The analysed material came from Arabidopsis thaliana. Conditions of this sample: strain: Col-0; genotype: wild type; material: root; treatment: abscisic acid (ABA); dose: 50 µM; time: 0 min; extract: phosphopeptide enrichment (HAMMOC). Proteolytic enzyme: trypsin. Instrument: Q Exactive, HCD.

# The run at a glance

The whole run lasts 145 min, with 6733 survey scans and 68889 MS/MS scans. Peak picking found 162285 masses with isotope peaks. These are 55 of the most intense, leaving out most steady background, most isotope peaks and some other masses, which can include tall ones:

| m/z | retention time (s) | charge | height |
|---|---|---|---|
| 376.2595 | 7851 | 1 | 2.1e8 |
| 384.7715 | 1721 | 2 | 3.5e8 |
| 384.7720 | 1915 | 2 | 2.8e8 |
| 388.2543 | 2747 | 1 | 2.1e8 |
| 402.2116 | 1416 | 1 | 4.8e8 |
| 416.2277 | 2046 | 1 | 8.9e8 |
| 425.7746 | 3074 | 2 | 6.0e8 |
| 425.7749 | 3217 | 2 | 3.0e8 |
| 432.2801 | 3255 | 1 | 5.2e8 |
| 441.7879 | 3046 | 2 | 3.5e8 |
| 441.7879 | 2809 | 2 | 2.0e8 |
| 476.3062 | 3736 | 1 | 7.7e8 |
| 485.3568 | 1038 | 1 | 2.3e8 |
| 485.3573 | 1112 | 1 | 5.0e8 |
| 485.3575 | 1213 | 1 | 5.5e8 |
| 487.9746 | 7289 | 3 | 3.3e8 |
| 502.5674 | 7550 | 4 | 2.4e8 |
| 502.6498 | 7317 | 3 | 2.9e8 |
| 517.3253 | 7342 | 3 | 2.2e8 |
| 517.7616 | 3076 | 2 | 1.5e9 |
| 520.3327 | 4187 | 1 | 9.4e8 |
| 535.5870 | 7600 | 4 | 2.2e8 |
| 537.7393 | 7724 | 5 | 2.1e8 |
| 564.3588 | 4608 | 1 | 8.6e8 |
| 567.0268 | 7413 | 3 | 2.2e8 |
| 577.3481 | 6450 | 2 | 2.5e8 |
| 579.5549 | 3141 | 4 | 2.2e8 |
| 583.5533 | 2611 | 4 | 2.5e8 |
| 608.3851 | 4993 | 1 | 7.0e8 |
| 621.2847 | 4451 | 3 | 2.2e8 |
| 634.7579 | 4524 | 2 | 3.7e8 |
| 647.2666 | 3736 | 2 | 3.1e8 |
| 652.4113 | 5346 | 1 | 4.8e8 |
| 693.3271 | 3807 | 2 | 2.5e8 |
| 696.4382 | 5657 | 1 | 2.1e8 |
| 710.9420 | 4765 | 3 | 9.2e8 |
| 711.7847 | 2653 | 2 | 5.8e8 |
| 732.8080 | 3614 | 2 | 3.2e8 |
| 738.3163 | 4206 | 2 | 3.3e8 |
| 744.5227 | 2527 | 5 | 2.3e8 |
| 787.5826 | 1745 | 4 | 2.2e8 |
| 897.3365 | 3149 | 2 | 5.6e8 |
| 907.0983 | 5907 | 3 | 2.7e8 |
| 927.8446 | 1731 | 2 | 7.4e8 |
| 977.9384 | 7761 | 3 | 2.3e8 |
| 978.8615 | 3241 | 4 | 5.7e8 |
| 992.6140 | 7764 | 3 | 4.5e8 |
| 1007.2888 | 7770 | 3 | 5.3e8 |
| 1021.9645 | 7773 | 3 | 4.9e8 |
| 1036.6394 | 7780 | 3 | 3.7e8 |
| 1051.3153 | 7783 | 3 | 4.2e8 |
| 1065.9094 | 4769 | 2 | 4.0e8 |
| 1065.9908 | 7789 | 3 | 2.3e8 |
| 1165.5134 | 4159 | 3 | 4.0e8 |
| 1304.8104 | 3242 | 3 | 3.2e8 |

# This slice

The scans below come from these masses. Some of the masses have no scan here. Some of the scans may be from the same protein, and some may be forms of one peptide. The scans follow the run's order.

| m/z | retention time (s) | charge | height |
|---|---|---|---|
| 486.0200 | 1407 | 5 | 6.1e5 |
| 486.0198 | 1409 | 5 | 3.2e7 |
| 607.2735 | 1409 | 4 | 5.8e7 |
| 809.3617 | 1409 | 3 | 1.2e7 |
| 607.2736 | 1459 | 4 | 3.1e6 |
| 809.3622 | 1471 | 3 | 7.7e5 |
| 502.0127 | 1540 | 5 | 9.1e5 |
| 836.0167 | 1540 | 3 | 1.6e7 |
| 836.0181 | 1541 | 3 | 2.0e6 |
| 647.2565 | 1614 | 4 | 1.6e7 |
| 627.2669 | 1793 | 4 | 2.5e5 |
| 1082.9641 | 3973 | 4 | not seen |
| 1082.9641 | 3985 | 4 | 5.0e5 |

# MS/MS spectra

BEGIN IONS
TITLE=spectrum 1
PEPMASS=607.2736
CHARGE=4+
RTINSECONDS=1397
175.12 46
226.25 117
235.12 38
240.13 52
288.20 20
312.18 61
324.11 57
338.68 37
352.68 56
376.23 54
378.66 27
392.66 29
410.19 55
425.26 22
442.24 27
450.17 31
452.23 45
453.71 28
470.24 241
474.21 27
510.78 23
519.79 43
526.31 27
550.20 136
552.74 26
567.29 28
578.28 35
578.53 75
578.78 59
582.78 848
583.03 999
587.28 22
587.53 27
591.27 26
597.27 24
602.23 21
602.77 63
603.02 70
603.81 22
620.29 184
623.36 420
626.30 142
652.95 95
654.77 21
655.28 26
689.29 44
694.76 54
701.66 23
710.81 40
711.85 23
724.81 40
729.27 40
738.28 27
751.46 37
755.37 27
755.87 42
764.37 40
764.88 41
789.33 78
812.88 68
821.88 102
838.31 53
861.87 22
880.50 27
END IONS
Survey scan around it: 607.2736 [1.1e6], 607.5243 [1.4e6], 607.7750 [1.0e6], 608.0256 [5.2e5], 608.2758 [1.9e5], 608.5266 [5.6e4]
Ranking:
1. RSPEPHDSSEADS(ph)AEKPTHIR, 50%
2. RSPEPHDSS(ph)EADSAEKPTHIR, 45%
The peaks do not settle the modification site.
Matched peaks, assuming the first:
175.12: y_1
235.12: PH internal
288.20: y_2
312.18: y_5++
352.68: b_6++
376.23: y_6++
410.19: b_7++
425.26: y_3
442.24: a_4
452.23: b_4-H2O
453.71: b_8++
470.24: b_4
510.78: y_9-H3PO4++
526.31: y_4
552.74: b_10-H2O++
567.29: b_5
582.78: parent-H3PO4++++
583.03: parent-H3PO4++++ isotope
602.77: parent-H2O++++
603.02: parent-NH3++++
603.81: y_11-H3PO4++
623.36: y_5
652.95: y_17+++
654.77: b_12++
655.28: b_12++ isotope
689.29: b_13-H3PO4++
711.85: y_13-H3PO4++
724.81: b_14-H3PO4++
729.27: b_13-H2O++
738.28: b_13++
751.46: y_6
755.37: y_14-H3PO4++
755.87: y_14-H3PO4++ isotope
789.33: b_15-H3PO4++
812.88: y_15-H3PO4++
838.31: b_15++
861.87: y_15++
880.50: y_7

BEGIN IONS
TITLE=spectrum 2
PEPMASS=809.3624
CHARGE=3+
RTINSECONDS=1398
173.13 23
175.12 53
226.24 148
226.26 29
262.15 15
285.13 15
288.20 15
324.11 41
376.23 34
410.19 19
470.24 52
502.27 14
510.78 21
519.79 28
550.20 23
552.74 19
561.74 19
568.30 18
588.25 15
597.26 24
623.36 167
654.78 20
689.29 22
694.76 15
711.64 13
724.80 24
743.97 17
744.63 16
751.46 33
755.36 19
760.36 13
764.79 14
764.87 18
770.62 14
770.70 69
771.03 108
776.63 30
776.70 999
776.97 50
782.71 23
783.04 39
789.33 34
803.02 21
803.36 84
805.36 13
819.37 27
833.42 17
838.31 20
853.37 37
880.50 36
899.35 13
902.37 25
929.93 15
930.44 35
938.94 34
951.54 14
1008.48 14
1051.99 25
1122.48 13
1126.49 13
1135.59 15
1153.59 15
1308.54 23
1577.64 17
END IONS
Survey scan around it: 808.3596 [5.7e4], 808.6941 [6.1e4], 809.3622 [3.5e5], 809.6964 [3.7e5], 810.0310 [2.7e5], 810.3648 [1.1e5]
Ranking:
1. RSPEPHDSSEADS(ph)AEKPTHIR, 99%
Matched peaks:
175.12: y_1
288.20: y_2
376.23: y_6++
410.19: b_7++
470.24: b_4
510.78: y_9-H3PO4++
552.74: b_10-H2O++
561.74: b_10++
568.30: y_10-H3PO4++
588.25: b_11-H2O++
597.26: b_11++
623.36: y_5
654.78: b_12++
689.29: b_13-H3PO4++
724.80: b_14-H3PO4++
751.46: y_6
755.36: y_14-H3PO4++
764.79: b_14-H2O++
776.70: parent-H3PO4+++
789.33: b_15-H3PO4++
803.36: parent-H2O+++
819.37: b_7
838.31: b_15++
853.37: b_16-H3PO4++
880.50: y_7
902.37: b_16++
929.93: y_17-H3PO4++
951.54: y_8
1122.48: b_10
1126.49: b_20++
1135.59: y_10-H3PO4
1308.54: b_12
1577.64: b_15-H3PO4

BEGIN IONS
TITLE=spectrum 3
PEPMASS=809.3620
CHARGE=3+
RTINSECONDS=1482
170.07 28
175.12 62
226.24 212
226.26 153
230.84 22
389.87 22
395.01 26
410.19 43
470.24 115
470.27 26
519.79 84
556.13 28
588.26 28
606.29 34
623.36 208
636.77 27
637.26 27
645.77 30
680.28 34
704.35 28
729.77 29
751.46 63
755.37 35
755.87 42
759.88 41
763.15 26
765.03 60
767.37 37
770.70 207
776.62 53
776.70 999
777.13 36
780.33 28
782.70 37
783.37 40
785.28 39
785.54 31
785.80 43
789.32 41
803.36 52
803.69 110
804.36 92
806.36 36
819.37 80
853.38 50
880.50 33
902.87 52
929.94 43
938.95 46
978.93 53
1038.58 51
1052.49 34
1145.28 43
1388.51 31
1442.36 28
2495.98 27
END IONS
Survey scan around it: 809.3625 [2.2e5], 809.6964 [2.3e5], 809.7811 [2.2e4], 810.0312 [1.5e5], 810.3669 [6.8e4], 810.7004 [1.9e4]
Same precursor as scan 2. A modification may sit on another residue here, which would move the fragments between the two sites. Shared peaks include scan 2's b_4, b_7, b_7++, y_1, y_5, y_6 and y_7.
Ranking:
1. RSPEPHDSS(ph)EADSAEKPTHIR, 50%
2. RSPEPHDS(ph)SEADSAEKPTHIR, 40%
The peaks do not settle the modification site.
Matched peaks, assuming the first:
175.12: y_1
410.19: b_7++
470.24: b_4
519.79: y_9++
588.26: b_11-H3PO4++
623.36: y_5
645.77: b_12-H3PO4++
704.35: b_6
729.77: b_13-NH3++
751.46: y_6
755.37: y_14-H3PO4++
755.87: y_14-H3PO4++ isotope
776.70: parent-H3PO4+++
789.32: b_15-H3PO4++
803.36: parent-H2O+++
803.69: parent-NH3+++
804.36: y_14++
819.37: b_7
853.38: b_16-H3PO4++
880.50: y_7
929.94: y_17-H3PO4++
978.93: y_17++
1038.58: y_9
1388.51: b_12

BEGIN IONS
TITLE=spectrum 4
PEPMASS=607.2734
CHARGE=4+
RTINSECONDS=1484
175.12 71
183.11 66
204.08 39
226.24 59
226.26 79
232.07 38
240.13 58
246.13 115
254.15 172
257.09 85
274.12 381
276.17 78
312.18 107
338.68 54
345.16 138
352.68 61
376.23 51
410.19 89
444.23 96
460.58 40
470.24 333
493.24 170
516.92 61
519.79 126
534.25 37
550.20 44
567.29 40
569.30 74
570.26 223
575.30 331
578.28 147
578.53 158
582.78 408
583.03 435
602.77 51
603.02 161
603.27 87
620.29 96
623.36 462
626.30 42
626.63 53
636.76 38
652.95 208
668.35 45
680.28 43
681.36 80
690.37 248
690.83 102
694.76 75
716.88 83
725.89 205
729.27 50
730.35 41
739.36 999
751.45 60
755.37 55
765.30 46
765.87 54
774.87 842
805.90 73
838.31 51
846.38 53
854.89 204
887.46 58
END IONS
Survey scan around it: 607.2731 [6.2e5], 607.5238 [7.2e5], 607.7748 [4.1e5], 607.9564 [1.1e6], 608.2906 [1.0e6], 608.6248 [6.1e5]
Ranking:
1. RSPEPHDS(ph)SEADSAEKPTHIR, 45%
2. RSPEPHDSS(ph)EADSAEKPTHIR, 45%
The peaks do not settle the modification site.
Matched peaks, assuming the first:
175.12: y_1
312.18: y_5++
352.68: b_6++
376.23: y_6++
410.19: b_7++
470.24: b_4
519.79: y_9++
567.29: b_5
582.78: parent-H3PO4++++
583.03: parent-H3PO4++++ isotope
602.77: parent-H2O++++
603.02: parent-NH3++++
603.27: parent-NH3++++ isotope
623.36: y_5
652.95: y_17+++
694.76: b_12++
729.27: b_13-H2O++
751.45: y_6
755.37: y_14-H3PO4++
838.31: b_15++

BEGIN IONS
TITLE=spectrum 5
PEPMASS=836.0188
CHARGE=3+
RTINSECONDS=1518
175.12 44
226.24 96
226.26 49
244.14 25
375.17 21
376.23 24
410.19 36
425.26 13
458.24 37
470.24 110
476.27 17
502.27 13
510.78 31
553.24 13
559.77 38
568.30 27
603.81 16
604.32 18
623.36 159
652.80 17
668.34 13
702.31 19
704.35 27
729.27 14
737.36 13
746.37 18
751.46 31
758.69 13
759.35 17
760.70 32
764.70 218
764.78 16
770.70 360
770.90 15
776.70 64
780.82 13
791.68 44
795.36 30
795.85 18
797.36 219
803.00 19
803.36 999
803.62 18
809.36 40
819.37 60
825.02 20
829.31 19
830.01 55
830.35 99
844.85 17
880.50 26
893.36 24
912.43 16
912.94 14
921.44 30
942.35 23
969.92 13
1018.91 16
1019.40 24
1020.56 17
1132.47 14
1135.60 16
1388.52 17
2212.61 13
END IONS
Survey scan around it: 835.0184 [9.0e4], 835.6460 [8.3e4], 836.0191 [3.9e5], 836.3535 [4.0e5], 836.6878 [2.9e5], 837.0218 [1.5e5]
Relative to scan 2, this peptide measures about 79.97 Da heavier. Shared peaks include that scan's b_4, b_7, b_7++, y_1, y_5, y_6, y_6++ and y_7. Moved by the same mass, divided by the ion's charge: scan 2's b_12 to 1388.52, b_16++ to 942.35.
Ranking:
1. RSPEPHDS(ph)SEADS(ph)AEKPTHIR, 50%
2. RSPEPHDSS(ph)EADS(ph)AEKPTHIR, 50%
The peaks do not settle the modification site.
Matched peaks, assuming the first:
175.12: y_1
244.14: b_2
376.23: y_6++
410.19: b_7++
425.26: y_3
470.24: b_4
476.27: y_8++
510.78: y_9-H3PO4++
559.77: y_9++
568.30: y_10-H3PO4++
603.81: y_11-H3PO4++
604.32: y_11-H3PO4++ isotope
623.36: y_5
652.80: y_11++
668.34: y_12-H3PO4++
704.35: b_6
729.27: b_13-H3PO4++
751.46: y_6
764.78: b_14-H3PO4++
795.36: y_14-H3PO4++
803.36: parent-H3PO4+++
819.37: b_7
829.31: b_15-H3PO4++
830.01: parent-H2O+++
830.35: parent-H2O+++ isotope
880.50: y_7
893.36: b_16-H3PO4++
942.35: b_16++
969.92: y_17-H3PO4++
1018.91: y_17++
1019.40: y_17++ isotope
1020.56: y_9-H3PO4
1388.52: b_12

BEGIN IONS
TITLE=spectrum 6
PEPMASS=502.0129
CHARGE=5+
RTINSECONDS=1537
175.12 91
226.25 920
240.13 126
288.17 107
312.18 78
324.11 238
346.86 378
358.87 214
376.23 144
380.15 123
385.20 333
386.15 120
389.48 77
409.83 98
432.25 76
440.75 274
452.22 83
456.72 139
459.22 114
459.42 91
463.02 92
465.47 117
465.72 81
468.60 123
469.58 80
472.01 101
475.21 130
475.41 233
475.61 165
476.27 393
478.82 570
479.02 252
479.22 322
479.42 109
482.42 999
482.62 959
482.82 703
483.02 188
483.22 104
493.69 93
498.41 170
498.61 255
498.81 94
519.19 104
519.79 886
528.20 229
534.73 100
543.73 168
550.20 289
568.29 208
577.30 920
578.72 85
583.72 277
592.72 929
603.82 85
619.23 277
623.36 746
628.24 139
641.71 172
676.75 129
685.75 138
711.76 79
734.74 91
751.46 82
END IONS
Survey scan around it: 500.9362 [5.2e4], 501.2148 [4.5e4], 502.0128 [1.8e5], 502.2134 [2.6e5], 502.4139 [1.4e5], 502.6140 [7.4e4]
Compared with scan 2, this peptide measures about 79.96 Da heavier. Shared peaks include that scan's y_1, y_5, y_6 and y_6++. Shifted by that mass: that scan's b_4 to 550.20.
Ranking:
1. RS(ph)PEPHDSS(ph)EADSAEKPTHIR, 70%
2. RS(ph)PEPHDS(ph)SEADSAEKPTHIR, 30%
The peaks do not settle the modification site.
Matched peaks, assuming the first:
175.12: y_1
312.18: y_5++
324.11: b_2
346.86: y_9+++
376.23: y_6++
385.20: y_10+++
440.75: y_7++
452.22: b_4-H3PO4
476.27: y_8++
482.42: parent-H3PO4^5
482.62: parent-H3PO4^5 isotope
482.82: parent-H3PO4^5 2nd isotope
483.02: parent-H3PO4^5 3rd isotope
493.69: b_8++
498.41: parent-H2O^5
498.61: parent-NH3^5
498.81: parent-NH3^5 isotope
519.79: y_9++
528.20: b_9-H3PO4++
550.20: b_4
568.29: y_10-H2O++
577.30: y_10++
592.72: b_10-H3PO4++
603.82: y_11-H2O++
623.36: y_5
628.24: b_11-H3PO4++
641.71: b_10++
685.75: b_12-H3PO4++
734.74: b_12++
751.46: y_6

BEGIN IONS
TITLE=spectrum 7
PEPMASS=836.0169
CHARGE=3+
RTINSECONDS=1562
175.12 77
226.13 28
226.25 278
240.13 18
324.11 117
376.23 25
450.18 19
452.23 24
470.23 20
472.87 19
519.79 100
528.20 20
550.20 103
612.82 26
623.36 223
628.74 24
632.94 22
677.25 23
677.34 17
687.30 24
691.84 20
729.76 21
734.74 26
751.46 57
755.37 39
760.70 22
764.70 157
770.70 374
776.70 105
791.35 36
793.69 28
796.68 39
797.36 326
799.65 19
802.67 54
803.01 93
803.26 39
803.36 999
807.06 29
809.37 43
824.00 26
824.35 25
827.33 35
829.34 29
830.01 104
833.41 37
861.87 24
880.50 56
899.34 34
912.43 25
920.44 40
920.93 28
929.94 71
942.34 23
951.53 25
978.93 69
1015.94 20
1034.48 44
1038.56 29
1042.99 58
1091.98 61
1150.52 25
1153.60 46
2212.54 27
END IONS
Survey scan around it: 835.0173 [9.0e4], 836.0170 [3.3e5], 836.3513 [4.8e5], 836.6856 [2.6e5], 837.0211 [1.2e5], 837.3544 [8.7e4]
Against scan 2, this peptide measures about 79.96 Da heavier. The peaks in common include scan 2's y_1, y_5, y_6, y_6++, y_7 and y_8. Shifted by that mass, divided by the ion's charge: that scan's b_4 to 550.20, b_7 to 899.34, b_7++ to 450.18, b_16++ to 942.34.
Ranking:
1. RS(ph)PEPHDSS(ph)EADSAEKPTHIR, 65%
2. RS(ph)PEPHDS(ph)SEADSAEKPTHIR, 35%
The peaks do not settle the modification site.
Matched peaks, assuming the first:
175.12: y_1
226.13: b_2-H3PO4
324.11: b_2
376.23: y_6++
450.18: b_7++
452.23: b_4-H3PO4
519.79: y_9++
528.20: b_9-H3PO4++
550.20: b_4
612.82: y_11++
623.36: y_5
677.34: y_12++
734.74: b_12++
751.46: y_6
755.37: y_14-H3PO4++
803.36: parent-H3PO4+++
830.01: parent-H2O+++
861.87: y_15++
880.50: y_7
899.34: b_7
929.94: y_17-H3PO4++
942.34: b_16++
951.53: y_8
978.93: y_17++
1038.56: y_9
1042.99: y_19-H3PO4++
1091.98: y_19++
1153.60: y_10

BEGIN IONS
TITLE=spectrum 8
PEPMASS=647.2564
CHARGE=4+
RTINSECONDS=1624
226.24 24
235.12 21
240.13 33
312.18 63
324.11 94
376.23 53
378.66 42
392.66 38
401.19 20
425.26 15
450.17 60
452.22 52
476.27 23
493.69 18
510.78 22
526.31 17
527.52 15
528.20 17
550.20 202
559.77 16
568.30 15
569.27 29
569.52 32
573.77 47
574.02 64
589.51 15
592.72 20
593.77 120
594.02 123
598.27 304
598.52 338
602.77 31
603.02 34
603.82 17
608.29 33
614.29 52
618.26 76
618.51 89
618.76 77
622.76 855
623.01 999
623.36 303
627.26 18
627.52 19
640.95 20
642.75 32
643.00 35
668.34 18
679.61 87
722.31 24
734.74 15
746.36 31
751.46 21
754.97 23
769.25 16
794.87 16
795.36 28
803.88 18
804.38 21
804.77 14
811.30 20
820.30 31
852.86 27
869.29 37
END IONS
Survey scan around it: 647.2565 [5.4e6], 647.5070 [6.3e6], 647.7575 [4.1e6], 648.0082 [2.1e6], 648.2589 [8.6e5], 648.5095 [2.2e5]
Relative to scan 2, this peptide measures about 159.93 Da heavier. Recurring here: scan 2's y_5, y_6 and y_6++. Shifted by that mass, divided by the ion's charge: scan 2's b_12++ to 734.74.
Ranking:
1. RS(ph)PEPHDSS(ph)EADS(ph)AEKPTHIR, 80%
2. RS(ph)PEPHDS(ph)SEADS(ph)AEKPTHIR, 15%
The peaks do not settle the modification site.
Matched peaks, assuming the first:
235.12: PH internal
312.18: y_5++
324.11: b_2
376.23: y_6++
392.66: b_6++
401.19: b_7-H3PO4++
425.26: y_3
450.17: b_7++
452.22: b_4-H3PO4
476.27: y_8++
493.69: b_8++
510.78: y_9-H3PO4++
526.31: y_4
528.20: b_9-H3PO4++
550.20: b_4
559.77: y_9++
568.30: y_10-H3PO4++
592.72: b_10-H3PO4++
603.82: y_11-H3PO4++
622.76: parent-H3PO4++++
623.01: parent-H3PO4++++ isotope
623.36: y_5
642.75: parent-H2O++++
643.00: parent-NH3++++
668.34: y_12-H3PO4++
679.61: y_17+++
734.74: b_12++
751.46: y_6
754.97: y_19+++
769.25: b_13-H3PO4++
804.77: b_14-H3PO4++
852.86: y_15-H3PO4++
869.29: b_15-H3PO4++

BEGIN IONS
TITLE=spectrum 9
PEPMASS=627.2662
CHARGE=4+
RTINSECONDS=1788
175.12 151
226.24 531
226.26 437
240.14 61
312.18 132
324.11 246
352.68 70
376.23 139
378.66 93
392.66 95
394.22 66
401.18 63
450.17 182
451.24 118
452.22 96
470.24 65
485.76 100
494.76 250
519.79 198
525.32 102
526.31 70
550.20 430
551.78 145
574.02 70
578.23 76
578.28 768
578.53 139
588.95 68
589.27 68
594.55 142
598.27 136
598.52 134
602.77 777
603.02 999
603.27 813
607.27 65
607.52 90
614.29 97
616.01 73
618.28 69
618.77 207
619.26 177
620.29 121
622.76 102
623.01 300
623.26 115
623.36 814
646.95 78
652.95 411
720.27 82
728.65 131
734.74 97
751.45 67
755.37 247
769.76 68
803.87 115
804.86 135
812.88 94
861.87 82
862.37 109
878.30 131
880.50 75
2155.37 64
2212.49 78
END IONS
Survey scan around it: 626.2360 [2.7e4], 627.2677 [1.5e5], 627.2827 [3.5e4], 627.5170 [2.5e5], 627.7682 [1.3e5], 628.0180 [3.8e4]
Relative to scan 2, the neutral mass is about 79.97 Da heavier. Shared peaks include that scan's y_1, y_5, y_6, y_6++ and y_7. Moved by the same mass, divided by the ion's charge: scan 2's b_4 to 550.20, b_7++ to 450.17, b_15++ to 878.30.
Ranking:
1. RS(ph)PEPHDSS(ph)EADSAEKPTHIR, 65%
2. RS(ph)PEPHDS(ph)SEADSAEKPTHIR, 30%
The peaks do not settle the modification site.
Matched peaks, assuming the first:
175.12: y_1
312.18: y_5++
324.11: b_2
376.23: y_6++
392.66: b_6++
401.18: b_7-H3PO4++
450.17: b_7++
452.22: b_4-H3PO4
519.79: y_9++
526.31: y_4
550.20: b_4
602.77: parent-H3PO4++++
603.02: parent-H3PO4++++ isotope
603.27: parent-H3PO4++++ 2nd isotope
622.76: parent-H2O++++
623.01: parent-NH3++++
623.26: parent-NH3++++ isotope
623.36: y_5
652.95: y_17+++
734.74: b_12++
751.45: y_6
755.37: y_14-H3PO4++
812.88: y_15-H3PO4++
861.87: y_15++
862.37: y_15++ isotope
878.30: b_15++
880.50: y_7

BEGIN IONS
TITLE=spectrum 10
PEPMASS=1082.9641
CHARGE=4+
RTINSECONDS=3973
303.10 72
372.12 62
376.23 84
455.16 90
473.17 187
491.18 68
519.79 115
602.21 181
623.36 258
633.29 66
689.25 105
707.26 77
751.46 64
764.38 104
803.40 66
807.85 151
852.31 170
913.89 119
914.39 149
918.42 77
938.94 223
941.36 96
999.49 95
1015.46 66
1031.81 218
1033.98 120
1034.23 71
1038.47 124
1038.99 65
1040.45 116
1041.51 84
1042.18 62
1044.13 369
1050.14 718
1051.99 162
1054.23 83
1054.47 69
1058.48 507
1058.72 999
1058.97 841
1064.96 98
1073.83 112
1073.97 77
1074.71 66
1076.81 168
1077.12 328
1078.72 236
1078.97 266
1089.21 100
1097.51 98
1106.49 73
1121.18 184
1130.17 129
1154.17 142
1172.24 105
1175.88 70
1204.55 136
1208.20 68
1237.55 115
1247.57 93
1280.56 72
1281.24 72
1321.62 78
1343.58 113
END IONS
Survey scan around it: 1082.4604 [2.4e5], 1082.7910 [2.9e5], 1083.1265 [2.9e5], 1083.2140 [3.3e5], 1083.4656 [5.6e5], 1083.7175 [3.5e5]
Against scan 2, the neutral mass is about 1902.76 Da heavier. Recurring here: that scan's y_5, y_6 and y_6++.
Ranking:
1. (ac)-MESTESYAAGS(ph)PEELAKRS(ph)PEPHDSSEADSAEKPTHIR, 85%
Matched peaks:
303.10: b_2
372.12: b_3-H2O
376.23: y_6++
473.17: b_4-H2O
491.18: b_4
519.79: y_9++
602.21: b_5-H2O
623.36: y_5
689.25: b_6-H2O
707.26: b_6
751.46: y_6
764.38: y_14++
852.31: b_7-H2O
938.94: y_17++
941.36: b_8
1031.81: y_27+++
1051.99: y_19++
1058.48: parent-H3PO4++++
1058.72: parent-H3PO4++++ isotope
1058.97: parent-H3PO4++++ 2nd isotope
1064.96: b_19-H3PO4++
1078.72: parent-NH3++++
1078.97: parent-NH3++++ isotope
1106.49: y_29+++
1130.17: y_30+++
1204.55: y_21-H2O++
1208.20: y_32+++

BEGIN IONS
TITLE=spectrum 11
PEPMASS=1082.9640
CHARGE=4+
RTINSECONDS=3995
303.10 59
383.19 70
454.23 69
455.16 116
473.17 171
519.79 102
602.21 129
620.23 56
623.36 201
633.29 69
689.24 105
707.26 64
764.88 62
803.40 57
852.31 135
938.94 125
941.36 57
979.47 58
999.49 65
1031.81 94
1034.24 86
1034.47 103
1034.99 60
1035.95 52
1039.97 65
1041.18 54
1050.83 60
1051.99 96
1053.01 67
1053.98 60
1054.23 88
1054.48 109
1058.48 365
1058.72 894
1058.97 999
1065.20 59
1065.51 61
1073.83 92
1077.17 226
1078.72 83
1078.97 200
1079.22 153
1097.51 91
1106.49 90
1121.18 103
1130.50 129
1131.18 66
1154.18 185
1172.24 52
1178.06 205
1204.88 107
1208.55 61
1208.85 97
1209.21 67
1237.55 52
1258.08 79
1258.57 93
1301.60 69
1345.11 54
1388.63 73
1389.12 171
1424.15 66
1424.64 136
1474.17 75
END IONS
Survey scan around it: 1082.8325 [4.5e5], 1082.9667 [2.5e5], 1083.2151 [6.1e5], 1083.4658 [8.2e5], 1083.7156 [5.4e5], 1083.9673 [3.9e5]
The same precursor as scan 10 and at about the same time. Shared peaks include that scan's b_6, b_8, y_5, y_9++, y_17++, y_19++, y_27+++ and y_29+++.
Ranking:
1. (ac)-MESTESYAAGS(ph)PEELAKRS(ph)PEPHDSSEADSAEKPTHIR, 80%
Matched peaks:
303.10: b_2
473.17: b_4-H2O
519.79: y_9++
602.21: b_5-H2O
620.23: b_5
623.36: y_5
689.24: b_6-H2O
707.26: b_6
852.31: b_7-H2O
938.94: y_17++
941.36: b_8
1031.81: y_27+++
1051.99: y_19++
1058.48: parent-H3PO4++++
1078.72: parent-NH3++++
1078.97: parent-NH3++++ isotope
1079.22: parent-NH3++++ 2nd isotope
1106.49: y_29+++

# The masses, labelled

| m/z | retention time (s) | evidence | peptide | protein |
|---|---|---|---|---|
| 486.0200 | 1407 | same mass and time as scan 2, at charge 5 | RSPEPHDSSEADS(ph)AEKPTHIR | BTR1 |
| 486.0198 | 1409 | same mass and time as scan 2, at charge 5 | RSPEPHDSSEADS(ph)AEKPTHIR | BTR1 |
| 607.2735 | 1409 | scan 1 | RSPEPHDSSEADS(ph)AEKPTHIR (site uncertain) | BTR1 |
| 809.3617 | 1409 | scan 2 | RSPEPHDSSEADS(ph)AEKPTHIR | BTR1 |
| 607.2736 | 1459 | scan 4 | RSPEPHDS(ph)SEADSAEKPTHIR (site uncertain) | BTR1 |
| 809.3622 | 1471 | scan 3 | RSPEPHDSS(ph)EADSAEKPTHIR (site uncertain) | BTR1 |
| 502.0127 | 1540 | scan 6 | RS(ph)PEPHDSS(ph)EADSAEKPTHIR (site uncertain) | BTR1 |
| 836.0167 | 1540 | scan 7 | RS(ph)PEPHDSS(ph)EADSAEKPTHIR (site uncertain) | BTR1 |
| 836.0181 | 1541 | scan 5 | RSPEPHDS(ph)SEADS(ph)AEKPTHIR (site uncertain) | BTR1 |
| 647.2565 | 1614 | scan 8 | RS(ph)PEPHDSS(ph)EADS(ph)AEKPTHIR (site uncertain) | BTR1 |
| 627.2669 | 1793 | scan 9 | RS(ph)PEPHDSS(ph)EADSAEKPTHIR (site uncertain) | BTR1 |
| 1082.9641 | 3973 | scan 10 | (ac)-MESTESYAAGS(ph)PEELAKRS(ph)PEPHDSSEADSAEKPTHIR | BTR1 |
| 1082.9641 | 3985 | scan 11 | (ac)-MESTESYAAGS(ph)PEELAKRS(ph)PEPHDSSEADSAEKPTHIR (uncertain) | BTR1, if the peptide is right |

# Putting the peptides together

- Scans 1, 2, 3, 4, 5, 6, 7, 8, 9 and 10: 2 peptides of Protein BTR1 (BTR1, Q9LZ82). These scans cover residues 1-38 of its 313 residues. Scan 11 may belong here too.